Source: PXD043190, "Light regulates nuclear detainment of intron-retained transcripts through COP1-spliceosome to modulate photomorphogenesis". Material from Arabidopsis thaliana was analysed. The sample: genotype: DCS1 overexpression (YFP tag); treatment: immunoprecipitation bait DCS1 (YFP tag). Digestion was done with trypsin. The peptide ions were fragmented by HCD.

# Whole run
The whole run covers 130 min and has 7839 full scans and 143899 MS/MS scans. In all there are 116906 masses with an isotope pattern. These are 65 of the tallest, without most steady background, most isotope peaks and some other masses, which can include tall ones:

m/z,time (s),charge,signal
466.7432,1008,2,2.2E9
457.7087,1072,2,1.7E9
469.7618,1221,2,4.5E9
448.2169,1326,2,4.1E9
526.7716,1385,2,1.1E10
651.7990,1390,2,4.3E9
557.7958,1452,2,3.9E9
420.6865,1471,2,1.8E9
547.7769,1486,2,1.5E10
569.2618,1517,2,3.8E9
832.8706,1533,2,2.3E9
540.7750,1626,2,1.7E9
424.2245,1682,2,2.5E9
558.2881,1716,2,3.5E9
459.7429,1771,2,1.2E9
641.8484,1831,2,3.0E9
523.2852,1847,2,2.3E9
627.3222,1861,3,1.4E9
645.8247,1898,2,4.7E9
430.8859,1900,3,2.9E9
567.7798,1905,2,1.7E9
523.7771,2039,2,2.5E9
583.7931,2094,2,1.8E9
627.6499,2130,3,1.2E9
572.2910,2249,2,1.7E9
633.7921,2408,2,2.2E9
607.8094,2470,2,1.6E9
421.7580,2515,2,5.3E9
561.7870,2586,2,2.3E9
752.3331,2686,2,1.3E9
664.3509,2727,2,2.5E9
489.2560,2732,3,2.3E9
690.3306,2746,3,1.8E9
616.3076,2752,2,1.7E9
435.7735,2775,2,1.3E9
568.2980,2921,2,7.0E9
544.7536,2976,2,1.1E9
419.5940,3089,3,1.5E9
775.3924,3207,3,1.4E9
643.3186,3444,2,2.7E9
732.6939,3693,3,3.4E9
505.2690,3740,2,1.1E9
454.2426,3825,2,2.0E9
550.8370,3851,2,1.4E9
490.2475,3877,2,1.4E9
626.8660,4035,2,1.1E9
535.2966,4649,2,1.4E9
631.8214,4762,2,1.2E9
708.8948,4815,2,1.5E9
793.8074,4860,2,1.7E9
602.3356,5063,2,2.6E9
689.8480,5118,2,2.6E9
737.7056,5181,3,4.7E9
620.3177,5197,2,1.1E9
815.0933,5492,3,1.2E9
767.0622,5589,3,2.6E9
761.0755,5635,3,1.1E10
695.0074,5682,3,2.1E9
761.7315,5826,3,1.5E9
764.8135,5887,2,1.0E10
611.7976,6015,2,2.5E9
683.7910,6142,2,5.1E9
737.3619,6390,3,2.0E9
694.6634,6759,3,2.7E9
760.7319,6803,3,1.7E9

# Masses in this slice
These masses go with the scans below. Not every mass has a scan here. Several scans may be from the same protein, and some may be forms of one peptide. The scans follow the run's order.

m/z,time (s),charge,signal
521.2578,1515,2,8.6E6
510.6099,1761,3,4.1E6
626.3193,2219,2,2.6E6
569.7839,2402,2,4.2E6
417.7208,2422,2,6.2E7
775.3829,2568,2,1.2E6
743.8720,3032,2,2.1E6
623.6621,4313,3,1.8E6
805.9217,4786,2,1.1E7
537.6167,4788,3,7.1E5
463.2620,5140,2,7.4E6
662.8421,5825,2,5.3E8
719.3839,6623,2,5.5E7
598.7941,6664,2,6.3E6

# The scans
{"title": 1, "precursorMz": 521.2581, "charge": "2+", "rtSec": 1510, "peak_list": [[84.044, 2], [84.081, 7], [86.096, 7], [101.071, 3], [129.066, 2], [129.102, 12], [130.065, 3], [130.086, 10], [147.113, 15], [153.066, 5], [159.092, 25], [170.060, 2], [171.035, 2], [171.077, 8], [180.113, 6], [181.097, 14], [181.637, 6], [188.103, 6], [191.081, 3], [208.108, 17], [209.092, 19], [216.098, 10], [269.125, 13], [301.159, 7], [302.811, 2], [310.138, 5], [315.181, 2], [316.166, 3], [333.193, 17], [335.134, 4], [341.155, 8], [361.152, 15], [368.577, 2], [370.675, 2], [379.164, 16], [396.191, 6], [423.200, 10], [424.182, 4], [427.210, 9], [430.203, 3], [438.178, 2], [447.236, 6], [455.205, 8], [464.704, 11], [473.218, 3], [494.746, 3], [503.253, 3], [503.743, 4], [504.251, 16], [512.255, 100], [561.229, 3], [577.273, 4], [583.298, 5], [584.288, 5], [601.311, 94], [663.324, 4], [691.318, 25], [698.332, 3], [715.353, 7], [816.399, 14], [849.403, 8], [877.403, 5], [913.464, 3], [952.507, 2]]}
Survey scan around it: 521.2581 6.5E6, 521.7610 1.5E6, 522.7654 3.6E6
Top hit: QPTNPGNWK
Confidence: 99%
Source protein: hypothetical protein (At2g20820, A0A178VP30)
Peak assignments: 147.113 = y1, 333.193 = y2, 447.236 = y3, 601.311 = y5, 301.159 = y5++, 715.353 = y6, 816.399 = y7, 129.102 = y1-H2O, 130.086 = y1-NH3, 315.181 = y2-H2O, 316.166 = y2-NH3, 584.288 = y5-NH3, 698.332 = y6-NH3, 208.108 = b2-H2O, 209.092 = b2-NH3, 310.138 = b3-NH3, 423.200 = b4-H2O, 424.182 = b4-NH3, 577.273 = b6-H2O, 691.318 = b7-H2O, 877.403 = b8-H2O, 101.071 = a1, 512.255 = prec-H2O++, 188.103 = int. TN-CO, 216.098 = int. TN, 269.125 = int. NPG, 455.205 = int. PGNW, 84.044 = Imm-Q-NH3, 84.081 = Imm-K-NH3, 159.092 = Imm-W

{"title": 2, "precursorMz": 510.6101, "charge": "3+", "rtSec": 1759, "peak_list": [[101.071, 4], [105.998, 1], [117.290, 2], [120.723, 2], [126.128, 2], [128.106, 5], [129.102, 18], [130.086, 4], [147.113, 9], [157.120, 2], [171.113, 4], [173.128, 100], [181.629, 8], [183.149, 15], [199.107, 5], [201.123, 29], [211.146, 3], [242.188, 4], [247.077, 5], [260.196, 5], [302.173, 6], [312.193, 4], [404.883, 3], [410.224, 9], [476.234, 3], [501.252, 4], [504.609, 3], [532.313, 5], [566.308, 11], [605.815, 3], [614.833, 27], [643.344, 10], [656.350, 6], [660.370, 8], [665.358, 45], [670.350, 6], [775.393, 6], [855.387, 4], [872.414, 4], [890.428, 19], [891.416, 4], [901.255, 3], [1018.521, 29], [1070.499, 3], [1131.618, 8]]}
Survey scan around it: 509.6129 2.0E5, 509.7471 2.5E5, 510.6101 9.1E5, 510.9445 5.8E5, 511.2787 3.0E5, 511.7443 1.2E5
Top hit: TVTPIKDDQGNTIK
Confidence: 99%
Source protein: Phototropin-2 (PHOT2, P93025)
Peak assignments: 147.113 = y1, 260.196 = y2, 532.313 = y5, 660.370 = y6, 775.393 = y7, 890.428 = y8, 1018.521 = y9, 1131.618 = y10, 566.308 = y10++, 614.833 = y11++, 410.224 = y11+++, 665.358 = y12++, 201.123 = b2, 302.173 = b3, 129.102 = y1-H2O, 130.086 = y1-NH3, 242.188 = y2-H2O, 643.344 = y6-NH3, 872.414 = y8-H2O, 501.252 = y9-NH3++, 656.350 = y12-H2O++, 312.193 = b6-NH3++, 173.128 = a2, 504.609 = prec-H2O+++, 171.113 = int. TP-CO, 183.149 = int. PI-CO, 199.107 = int. TP, 211.146 = int. PI, 101.071 = Imm-Q

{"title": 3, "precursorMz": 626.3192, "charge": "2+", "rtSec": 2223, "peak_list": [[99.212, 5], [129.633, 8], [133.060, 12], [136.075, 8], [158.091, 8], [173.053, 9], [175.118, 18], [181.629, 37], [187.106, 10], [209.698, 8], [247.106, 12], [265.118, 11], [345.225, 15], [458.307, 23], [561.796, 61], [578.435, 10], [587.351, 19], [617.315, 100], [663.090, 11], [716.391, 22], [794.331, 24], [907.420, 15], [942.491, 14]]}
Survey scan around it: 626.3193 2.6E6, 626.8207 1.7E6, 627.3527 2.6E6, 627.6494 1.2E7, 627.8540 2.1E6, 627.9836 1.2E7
Top hit: EYSREEILGR
Confidence: 99%
Source protein: Phototropin-2 (PHOT2, P93025) (or a close relative)
Peak assignments: 175.118 = y1, 345.225 = y3, 458.307 = y4, 587.351 = y5, 716.391 = y6, 561.796 = y9++, 794.331 = b6, 907.420 = b7, 158.091 = y1-NH3, 942.491 = y8-NH3, 265.118 = a2, 617.315 = prec-H2O++, 136.075 = Imm-Y

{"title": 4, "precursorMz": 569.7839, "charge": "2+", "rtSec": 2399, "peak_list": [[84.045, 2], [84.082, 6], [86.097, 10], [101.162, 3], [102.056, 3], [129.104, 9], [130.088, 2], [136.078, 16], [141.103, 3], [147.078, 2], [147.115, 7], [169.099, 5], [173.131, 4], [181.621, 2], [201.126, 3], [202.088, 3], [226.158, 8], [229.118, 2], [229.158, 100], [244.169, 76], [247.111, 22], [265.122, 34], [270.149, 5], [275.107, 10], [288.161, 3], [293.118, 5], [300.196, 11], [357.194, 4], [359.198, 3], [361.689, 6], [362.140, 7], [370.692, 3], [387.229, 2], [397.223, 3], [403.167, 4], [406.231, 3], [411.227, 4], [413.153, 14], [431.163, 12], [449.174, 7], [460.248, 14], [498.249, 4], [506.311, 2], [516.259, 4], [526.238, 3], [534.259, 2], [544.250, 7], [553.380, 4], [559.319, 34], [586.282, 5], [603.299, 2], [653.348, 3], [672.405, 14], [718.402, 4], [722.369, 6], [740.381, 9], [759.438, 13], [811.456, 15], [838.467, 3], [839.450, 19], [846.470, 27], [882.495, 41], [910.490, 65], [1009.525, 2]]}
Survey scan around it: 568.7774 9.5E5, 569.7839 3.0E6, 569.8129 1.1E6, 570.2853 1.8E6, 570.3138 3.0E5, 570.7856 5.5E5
Top hit: EYSSIVTDPK
Confidence: 99%
Source protein: Outer envelope protein 64, chloroplastic (OEP64, Q9LVH5)
Peak assignments: 147.115 = y1, 244.169 = y2, 359.198 = y3, 460.248 = y4, 559.319 = y5, 672.405 = y6, 759.438 = y7, 846.470 = y8, 293.118 = b2, 129.104 = y1-H2O, 130.088 = y1-NH3, 226.158 = y2-H2O, 275.107 = b2-H2O, 362.140 = b3-H2O, 449.174 = b4-H2O, 102.056 = a1, 265.122 = a2, 270.149 = int. SSI-H2O, 288.161 = int. SSI, 300.196 = int. SIV, 387.229 = int. SSIV, 84.045 = Imm-E-H2O, 84.082 = Imm-K-NH3, 86.097 = Imm-L/I, 136.078 = Imm-Y

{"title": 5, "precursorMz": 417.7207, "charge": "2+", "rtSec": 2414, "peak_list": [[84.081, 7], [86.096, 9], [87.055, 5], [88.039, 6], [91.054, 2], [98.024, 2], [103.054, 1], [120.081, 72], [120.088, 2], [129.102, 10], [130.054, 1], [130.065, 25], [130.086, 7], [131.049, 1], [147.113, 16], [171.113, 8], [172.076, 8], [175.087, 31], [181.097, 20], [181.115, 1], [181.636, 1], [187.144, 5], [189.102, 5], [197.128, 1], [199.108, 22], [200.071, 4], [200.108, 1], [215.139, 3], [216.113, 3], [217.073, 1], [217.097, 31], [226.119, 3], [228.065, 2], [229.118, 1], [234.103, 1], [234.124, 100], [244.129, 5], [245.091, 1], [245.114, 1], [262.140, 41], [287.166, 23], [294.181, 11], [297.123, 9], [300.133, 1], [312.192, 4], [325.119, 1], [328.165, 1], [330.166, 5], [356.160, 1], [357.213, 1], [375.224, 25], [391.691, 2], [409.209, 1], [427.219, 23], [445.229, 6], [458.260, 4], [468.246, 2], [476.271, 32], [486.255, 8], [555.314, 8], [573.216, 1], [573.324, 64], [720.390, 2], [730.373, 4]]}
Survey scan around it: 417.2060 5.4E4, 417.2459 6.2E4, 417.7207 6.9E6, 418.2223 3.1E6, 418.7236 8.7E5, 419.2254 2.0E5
Top hit: NFPTIDK
Confidence: 99%
Source protein: Ribulose bisphosphate carboxylase large chain (rbcL, O03042)
Peak assignments: 147.113 = y1, 262.140 = y2, 375.224 = y3, 476.271 = y4, 573.324 = y5, 287.166 = y5++, 720.390 = y6, 129.102 = y1-H2O, 130.086 = y1-NH3, 244.129 = y2-H2O, 245.114 = y2-NH3, 357.213 = y3-H2O, 458.260 = y4-H2O, 555.314 = y5-H2O, 245.091 = b2-NH3, 87.055 = a1, 234.124 = a2, 409.209 = prec-NH3++, 171.113 = int. PT-CO, 181.097 = int. PT-H2O, 187.144 = int. TI-CO, 197.128 = int. TI-H2O, 199.108 = int. PT, 215.139 = int. TI, 229.118 = int. ID, 294.181 = int. PTI-H2O, 312.192 = int. PTI, 330.166 = int. TID, 427.219 = int. PTID, 84.081 = Imm-K-NH3, 86.096 = Imm-L/I, 88.039 = Imm-D, 120.081 = Imm-F

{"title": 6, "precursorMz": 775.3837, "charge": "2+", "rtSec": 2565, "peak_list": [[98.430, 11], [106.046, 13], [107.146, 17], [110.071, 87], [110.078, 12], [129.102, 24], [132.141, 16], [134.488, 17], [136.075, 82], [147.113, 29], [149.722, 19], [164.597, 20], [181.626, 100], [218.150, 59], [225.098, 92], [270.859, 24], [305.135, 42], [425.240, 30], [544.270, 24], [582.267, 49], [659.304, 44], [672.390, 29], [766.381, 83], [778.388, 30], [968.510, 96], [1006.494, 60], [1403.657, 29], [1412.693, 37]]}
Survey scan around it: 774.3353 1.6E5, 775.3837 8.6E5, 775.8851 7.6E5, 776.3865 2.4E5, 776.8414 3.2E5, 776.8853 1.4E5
Top hit: HSQTQPVIDYYAK
Confidence: 99%
Source protein: Adenylate kinase 4 (ADK1, O82514)
Peak assignments: 147.113 = y1, 218.150 = y2, 544.270 = y4, 659.304 = y5, 968.510 = y8, 1412.693 = y12, 225.098 = b2, 582.267 = b5, 778.388 = b7, 1006.494 = b9, 1403.657 = b12, 129.102 = y1-H2O, 766.381 = prec-H2O++, 425.240 = int. PVID, 110.071 = Imm-H, 136.075 = Imm-Y

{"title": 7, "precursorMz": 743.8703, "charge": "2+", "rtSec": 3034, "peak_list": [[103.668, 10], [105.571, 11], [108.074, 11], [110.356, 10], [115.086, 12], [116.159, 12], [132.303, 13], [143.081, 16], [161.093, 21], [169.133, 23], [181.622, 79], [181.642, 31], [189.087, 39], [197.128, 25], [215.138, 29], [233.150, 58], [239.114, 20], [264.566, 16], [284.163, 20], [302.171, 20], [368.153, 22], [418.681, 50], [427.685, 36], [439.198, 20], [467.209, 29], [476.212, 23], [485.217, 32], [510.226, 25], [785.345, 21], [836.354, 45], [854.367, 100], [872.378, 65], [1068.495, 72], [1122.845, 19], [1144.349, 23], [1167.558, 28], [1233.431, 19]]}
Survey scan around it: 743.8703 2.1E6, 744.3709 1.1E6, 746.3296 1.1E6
Top hit: THEAASSTSPVVSTL
Confidence: 99%
Source protein: Outer envelope protein 64, chloroplastic (OEP64, Q9LVH5)
Peak assignments: 233.150 = y2, 239.114 = b2, 368.153 = b3, 439.198 = b4, 510.226 = b5, 785.345 = b8, 872.378 = b9, 485.217 = b10++, 1068.495 = b11, 1167.558 = b12, 215.138 = y2-H2O, 302.171 = y3-H2O, 854.367 = b9-H2O, 427.685 = b9-H2O++, 476.212 = b10-H2O++, 115.086 = int. AA-CO, 143.081 = int. AA, 161.093 = int. ST-CO, 169.133 = int. PV-CO, 189.087 = int. ST, 197.128 = int. PV

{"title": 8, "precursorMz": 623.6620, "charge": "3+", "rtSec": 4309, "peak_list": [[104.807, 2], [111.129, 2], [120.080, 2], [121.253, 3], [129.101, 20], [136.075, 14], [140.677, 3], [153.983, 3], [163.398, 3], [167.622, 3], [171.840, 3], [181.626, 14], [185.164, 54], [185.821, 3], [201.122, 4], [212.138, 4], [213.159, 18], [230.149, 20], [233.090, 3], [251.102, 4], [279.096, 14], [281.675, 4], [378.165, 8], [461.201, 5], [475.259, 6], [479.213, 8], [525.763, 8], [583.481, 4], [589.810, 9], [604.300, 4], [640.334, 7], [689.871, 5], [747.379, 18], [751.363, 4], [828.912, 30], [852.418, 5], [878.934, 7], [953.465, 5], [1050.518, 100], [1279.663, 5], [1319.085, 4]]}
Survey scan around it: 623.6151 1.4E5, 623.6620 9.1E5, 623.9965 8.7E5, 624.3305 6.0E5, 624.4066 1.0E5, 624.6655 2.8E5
Top hit: LVYDVTKPTTFENVSR
Confidence: 99%
Source protein: Ras-related protein RABA2a (RABA2A, O04486)
Peak assignments: 475.259 = y4, 604.300 = y5, 852.418 = y7, 953.465 = y8, 1050.518 = y9, 525.763 = y9++, 589.810 = y10++, 1279.663 = y11, 640.334 = y11++, 689.871 = y12++, 747.379 = y13++, 828.912 = y14++, 213.159 = b2, 185.164 = a2, 201.122 = int. VT, 212.138 = int. TK-H2O, 230.149 = int. TK, 251.102 = int. YD-CO, 279.096 = int. YD, 378.165 = int. VYD, 479.213 = int. YDVT, 120.080 = Imm-F, 136.075 = Imm-Y

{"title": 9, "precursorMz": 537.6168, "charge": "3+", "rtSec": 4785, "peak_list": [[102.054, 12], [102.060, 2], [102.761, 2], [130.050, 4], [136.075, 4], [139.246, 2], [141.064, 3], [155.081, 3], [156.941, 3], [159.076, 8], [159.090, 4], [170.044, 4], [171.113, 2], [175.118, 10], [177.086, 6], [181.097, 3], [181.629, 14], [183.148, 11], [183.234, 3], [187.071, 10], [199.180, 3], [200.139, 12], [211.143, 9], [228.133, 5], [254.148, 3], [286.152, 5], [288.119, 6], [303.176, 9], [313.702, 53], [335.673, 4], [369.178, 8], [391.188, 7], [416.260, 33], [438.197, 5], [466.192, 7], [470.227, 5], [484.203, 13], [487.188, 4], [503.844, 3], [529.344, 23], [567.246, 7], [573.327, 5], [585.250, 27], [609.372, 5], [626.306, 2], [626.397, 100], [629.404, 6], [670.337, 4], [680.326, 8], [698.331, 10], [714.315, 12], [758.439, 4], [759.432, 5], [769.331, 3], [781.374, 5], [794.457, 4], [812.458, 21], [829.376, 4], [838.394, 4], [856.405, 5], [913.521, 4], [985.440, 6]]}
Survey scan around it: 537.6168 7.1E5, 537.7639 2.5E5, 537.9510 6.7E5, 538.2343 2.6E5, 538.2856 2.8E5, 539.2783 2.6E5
Top hit: TPGVDDITGEPLIQR
Confidence: 98%
Source protein: Adenylate kinase 4 (ADK1, O82514)
Peak assignments: 175.118 = y1, 303.176 = y2, 416.260 = y3, 529.344 = y4, 626.397 = y5, 313.702 = y5++, 812.458 = y7, 470.227 = b5, 585.250 = b6, 698.331 = b7, 856.405 = b9, 985.440 = b10, 286.152 = y2-NH3, 609.372 = y5-NH3, 794.457 = y7-H2O, 181.097 = b2-H2O, 567.246 = b6-H2O, 680.326 = b7-H2O, 781.374 = b8-H2O, 838.394 = b9-H2O, 171.113 = a2, 228.133 = a3, 670.337 = a7, 141.064 = int. TG-H2O, 155.081 = int. PG, 159.076 = int. TG, 183.148 = int. PL-CO, 187.071 = int. GE, 211.143 = int. PL, 254.148 = int. PGV, 288.119 = int. TGE, 369.178 = int. PGVD, 484.203 = int. PGVDD, 102.054 = Imm-E

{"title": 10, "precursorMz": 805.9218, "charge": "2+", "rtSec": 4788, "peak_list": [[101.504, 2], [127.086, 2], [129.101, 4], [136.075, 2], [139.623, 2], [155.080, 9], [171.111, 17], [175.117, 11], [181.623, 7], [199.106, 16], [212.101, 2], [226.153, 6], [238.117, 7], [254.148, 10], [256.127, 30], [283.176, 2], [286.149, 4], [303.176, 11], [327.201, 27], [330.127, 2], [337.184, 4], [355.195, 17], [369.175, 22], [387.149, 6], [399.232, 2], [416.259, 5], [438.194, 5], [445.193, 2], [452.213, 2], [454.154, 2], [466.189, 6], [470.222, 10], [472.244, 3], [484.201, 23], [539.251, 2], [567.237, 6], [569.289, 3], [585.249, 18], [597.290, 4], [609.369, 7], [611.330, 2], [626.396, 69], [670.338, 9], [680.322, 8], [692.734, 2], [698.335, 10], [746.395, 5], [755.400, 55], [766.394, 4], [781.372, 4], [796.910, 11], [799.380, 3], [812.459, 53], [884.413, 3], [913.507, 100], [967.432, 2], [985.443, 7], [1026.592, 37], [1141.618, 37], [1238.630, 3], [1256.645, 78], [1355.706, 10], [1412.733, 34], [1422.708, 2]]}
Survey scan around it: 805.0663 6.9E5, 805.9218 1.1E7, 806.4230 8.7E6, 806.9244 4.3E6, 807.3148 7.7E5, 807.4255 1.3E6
Same neutral mass as scan 9, at another charge and at about the same time. The peaks in common include that scan's b6, b7, b10, y1, y2, y3, y5 and y7.
Top hit: TPGVDDITGEPLIQR
Confidence: 99%
Source protein: Adenylate kinase 4 (ADK1, O82514)
Peak assignments: 175.117 = y1, 303.176 = y2, 416.259 = y3, 626.396 = y5, 812.459 = y7, 913.507 = y8, 1026.592 = y9, 1141.618 = y10, 1256.645 = y11, 1355.706 = y12, 1412.733 = y13, 755.400 = y14++, 199.106 = b2, 256.127 = b3, 355.195 = b4, 470.222 = b5, 585.249 = b6, 698.335 = b7, 799.380 = b8, 985.443 = b10, 286.149 = y2-NH3, 399.232 = y3-NH3, 609.369 = y5-NH3, 1238.630 = y11-H2O, 746.395 = y14-H2O++, 238.117 = b3-H2O, 337.184 = b4-H2O, 452.213 = b5-H2O, 567.237 = b6-H2O, 680.322 = b7-H2O, 781.372 = b8-H2O, 967.432 = b10-H2O, 171.111 = a2, 327.201 = a4, 670.338 = a7, 796.910 = prec-H2O++, 127.086 = int. PG-CO, 155.080 = int. PG, 254.148 = int. PGV, 330.127 = int. VDD, 369.175 = int. PGVD, 387.149 = int. GVDD, 445.193 = int. DDIT, 484.201 = int. PGVDD, 597.290 = int. PGVDDI

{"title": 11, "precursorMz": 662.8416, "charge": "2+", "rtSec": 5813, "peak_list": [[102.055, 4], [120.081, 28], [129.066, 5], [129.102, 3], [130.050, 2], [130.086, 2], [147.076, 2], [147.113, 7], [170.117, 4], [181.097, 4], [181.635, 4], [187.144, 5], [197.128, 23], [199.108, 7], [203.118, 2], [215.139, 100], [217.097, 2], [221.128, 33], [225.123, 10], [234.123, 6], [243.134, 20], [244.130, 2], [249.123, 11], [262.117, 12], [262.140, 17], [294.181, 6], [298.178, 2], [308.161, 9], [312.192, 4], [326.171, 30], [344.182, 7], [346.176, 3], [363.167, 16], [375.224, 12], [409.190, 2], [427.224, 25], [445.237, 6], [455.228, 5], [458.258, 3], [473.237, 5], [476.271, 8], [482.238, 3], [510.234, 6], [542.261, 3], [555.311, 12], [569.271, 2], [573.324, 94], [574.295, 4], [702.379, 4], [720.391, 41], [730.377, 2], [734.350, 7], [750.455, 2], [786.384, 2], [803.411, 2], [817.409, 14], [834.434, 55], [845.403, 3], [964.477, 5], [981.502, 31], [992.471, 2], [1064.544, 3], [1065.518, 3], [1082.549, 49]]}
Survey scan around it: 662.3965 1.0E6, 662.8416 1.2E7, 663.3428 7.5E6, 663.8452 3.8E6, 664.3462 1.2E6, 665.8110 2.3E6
Compared with scan 5, this peptide measures about 490.24 Da heavier. Recurring here: scan 5's y1, y2, y3, y4, y5 and y6.
Top hit: EITFNFPTIDK
Confidence: 99%
Source protein: Ribulose bisphosphate carboxylase large chain (rbcL, O03042)
Peak assignments: 147.113 = y1, 262.140 = y2, 375.224 = y3, 476.271 = y4, 573.324 = y5, 720.391 = y6, 834.434 = y7, 981.502 = y8, 1082.549 = y9, 243.134 = b2, 344.182 = b3, 129.102 = y1-H2O, 130.086 = y1-NH3, 244.130 = y2-H2O, 458.258 = y4-H2O, 555.311 = y5-H2O, 702.379 = y6-H2O, 817.409 = y7-NH3, 964.477 = y8-NH3, 1064.544 = y9-H2O, 1065.518 = y9-NH3, 225.123 = b2-H2O, 326.171 = b3-H2O, 473.237 = b4-H2O, 734.350 = b6-H2O, 102.055 = a1, 215.139 = a2, 181.097 = int. PT-H2O, 199.108 = int. PT, 221.128 = int. TF-CO, 234.123 = int. FN-CO, 249.123 = int. TF, 262.117 = int. FN, 294.181 = int. PTI-H2O, 312.192 = int. PTI, 346.176 = int. FPT, 363.167 = int. TFN, 510.234 = int. TFNF, 120.081 = Imm-F

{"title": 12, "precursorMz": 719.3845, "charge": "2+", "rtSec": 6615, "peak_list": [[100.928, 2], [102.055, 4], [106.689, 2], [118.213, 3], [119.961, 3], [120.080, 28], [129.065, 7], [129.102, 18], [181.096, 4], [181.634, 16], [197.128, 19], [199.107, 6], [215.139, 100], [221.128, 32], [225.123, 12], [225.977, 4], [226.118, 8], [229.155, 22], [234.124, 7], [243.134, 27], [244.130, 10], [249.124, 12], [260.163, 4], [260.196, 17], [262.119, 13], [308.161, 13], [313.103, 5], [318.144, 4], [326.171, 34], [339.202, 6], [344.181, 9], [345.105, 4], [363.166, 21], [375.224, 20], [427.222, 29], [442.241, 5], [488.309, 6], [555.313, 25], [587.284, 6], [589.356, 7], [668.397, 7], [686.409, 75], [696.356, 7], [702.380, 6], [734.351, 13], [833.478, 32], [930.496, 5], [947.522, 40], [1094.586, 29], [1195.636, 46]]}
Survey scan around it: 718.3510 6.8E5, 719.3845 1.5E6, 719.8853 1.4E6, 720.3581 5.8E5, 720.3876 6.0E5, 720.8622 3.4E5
Relative to scan 11, the neutral mass is about 113.09 Da heavier. Shared peaks include scan 11's b2 and b3. Shifted by that mass: that scan's y1 to 260.196 (y2 here), y2 to 375.224 (y3 here), y3 to 488.309 (y4 here), y4 to 589.356 (y5 here), y5 to 686.409 (y6 here).
Top hit: EITFNFPTIDKL
Confidence: 99%
Source protein: Ribulose bisphosphate carboxylase large chain (rbcL, O03042)
Peak assignments: 260.196 = y2, 375.224 = y3, 488.309 = y4, 589.356 = y5, 686.409 = y6, 833.478 = y7, 947.522 = y8, 1094.586 = y9, 1195.636 = y10, 243.134 = b2, 344.181 = b3, 668.397 = y6-H2O, 930.496 = y8-NH3, 225.123 = b2-H2O, 326.171 = b3-H2O, 587.284 = b5-H2O, 734.351 = b6-H2O, 102.055 = a1, 215.139 = a2, 181.096 = int. PT-H2O, 199.107 = int. PT, 221.128 = int. TF-CO, 234.124 = int. FN-CO, 244.130 = int. DK, 249.124 = int. TF, 262.119 = int. FN, 363.166 = int. TFN, 427.222 = int. PTID, 555.313 = int. PTIDK, 120.080 = Imm-F

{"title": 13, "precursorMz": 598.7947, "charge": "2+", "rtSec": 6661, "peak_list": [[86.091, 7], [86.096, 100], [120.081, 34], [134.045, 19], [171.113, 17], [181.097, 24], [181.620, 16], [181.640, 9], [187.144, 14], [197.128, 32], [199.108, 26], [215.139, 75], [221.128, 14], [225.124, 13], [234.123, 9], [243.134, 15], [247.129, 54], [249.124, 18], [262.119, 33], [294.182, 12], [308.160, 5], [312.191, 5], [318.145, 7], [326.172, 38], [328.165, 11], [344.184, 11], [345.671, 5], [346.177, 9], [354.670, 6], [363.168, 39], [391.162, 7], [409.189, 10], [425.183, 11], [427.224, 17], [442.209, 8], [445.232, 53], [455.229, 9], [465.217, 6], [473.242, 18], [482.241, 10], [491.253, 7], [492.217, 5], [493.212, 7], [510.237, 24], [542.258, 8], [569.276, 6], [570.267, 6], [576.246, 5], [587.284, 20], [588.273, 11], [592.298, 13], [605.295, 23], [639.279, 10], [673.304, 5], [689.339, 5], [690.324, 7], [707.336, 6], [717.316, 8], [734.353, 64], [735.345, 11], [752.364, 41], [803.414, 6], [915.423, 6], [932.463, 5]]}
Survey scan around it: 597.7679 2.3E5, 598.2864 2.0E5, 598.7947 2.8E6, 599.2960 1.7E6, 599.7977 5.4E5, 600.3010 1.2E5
Against scan 11, this peptide measures about 128.09 Da lighter. Shared peaks include that scan's b2 and b3. Shifted by that mass: that scan's y2 to 134.045 (y1 here), y3 to 247.129 (y2 here), y5 to 445.232 (y4 here), y6 to 592.298 (y5 here).
Top hit: EITFNFPTID
Confidence: 99%
Source protein: Ribulose bisphosphate carboxylase large chain (rbcL, O03042)
Peak assignments: 134.045 = y1, 247.129 = y2, 445.232 = y4, 592.298 = y5, 243.134 = b2, 344.184 = b3, 491.253 = b4, 605.295 = b5, 752.364 = b6, 427.224 = y4-H2O, 225.124 = b2-H2O, 326.172 = b3-H2O, 473.242 = b4-H2O, 587.284 = b5-H2O, 588.273 = b5-NH3, 734.353 = b6-H2O, 735.345 = b6-NH3, 932.463 = b8-H2O, 215.139 = a2, 171.113 = int. PT-CO, 181.097 = int. PT-H2O, 199.108 = int. PT, 221.128 = int. TF-CO, 234.123 = int. FN-CO, 249.124 = int. TF, 262.119 = int. FN, 294.182 = int. PTI-H2O, 312.191 = int. PTI, 328.165 = int. FPT-H2O, 346.177 = int. FPT, 363.168 = int. TFN, 409.189 = int. FNF, 510.237 = int. TFNF, 86.096 = Imm-L/I, 120.081 = Imm-F

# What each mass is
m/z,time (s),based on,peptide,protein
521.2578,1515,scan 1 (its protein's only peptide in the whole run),QPTNPGNWK,hypothetical protein (A0A178VP30) (rests on one peptide)
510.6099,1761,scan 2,TVTPIKDDQGNTIK,PHOT2
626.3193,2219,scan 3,EYSREEILGR,PHOT2 (or a close relative)
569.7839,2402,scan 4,EYSSIVTDPK,OEP64
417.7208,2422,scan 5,NFPTIDK,rbcL
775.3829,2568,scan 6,HSQTQPVIDYYAK,ADK1
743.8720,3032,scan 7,THEAASSTSPVVSTL,OEP64
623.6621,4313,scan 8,LVYDVTKPTTFENVSR,RABA2A
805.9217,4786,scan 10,TPGVDDITGEPLIQR,ADK1
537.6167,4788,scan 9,TPGVDDITGEPLIQR,ADK1
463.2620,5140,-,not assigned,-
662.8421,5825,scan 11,EITFNFPTIDK,rbcL
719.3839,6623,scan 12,EITFNFPTIDKL,rbcL
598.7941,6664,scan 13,EITFNFPTID,rbcL

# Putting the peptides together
- Scans 2 and 3: 2 peptides of Phototropin-2 (PHOT2, P93025). These scans cover residues 215-228 and 415-424 of its 915 residues. 1 of the peptides could also come from a close relative.
- Scans 4 and 7: 2 peptides of Outer envelope protein 64, chloroplastic (OEP64, Q9LVH5). These scans cover residues 86-100 and 453-462 of its 589 residues.
- Scans 5, 11, 12 and 13: 4 peptides of Ribulose bisphosphate carboxylase large chain (rbcL, O03042). These scans cover residues 464-475 of its 479 residues.
- Scans 6, 9 and 10: 2 peptides of Adenylate kinase 4 (ADK1, O82514). These scans cover residues 179-193 and 209-221 of its 246 residues.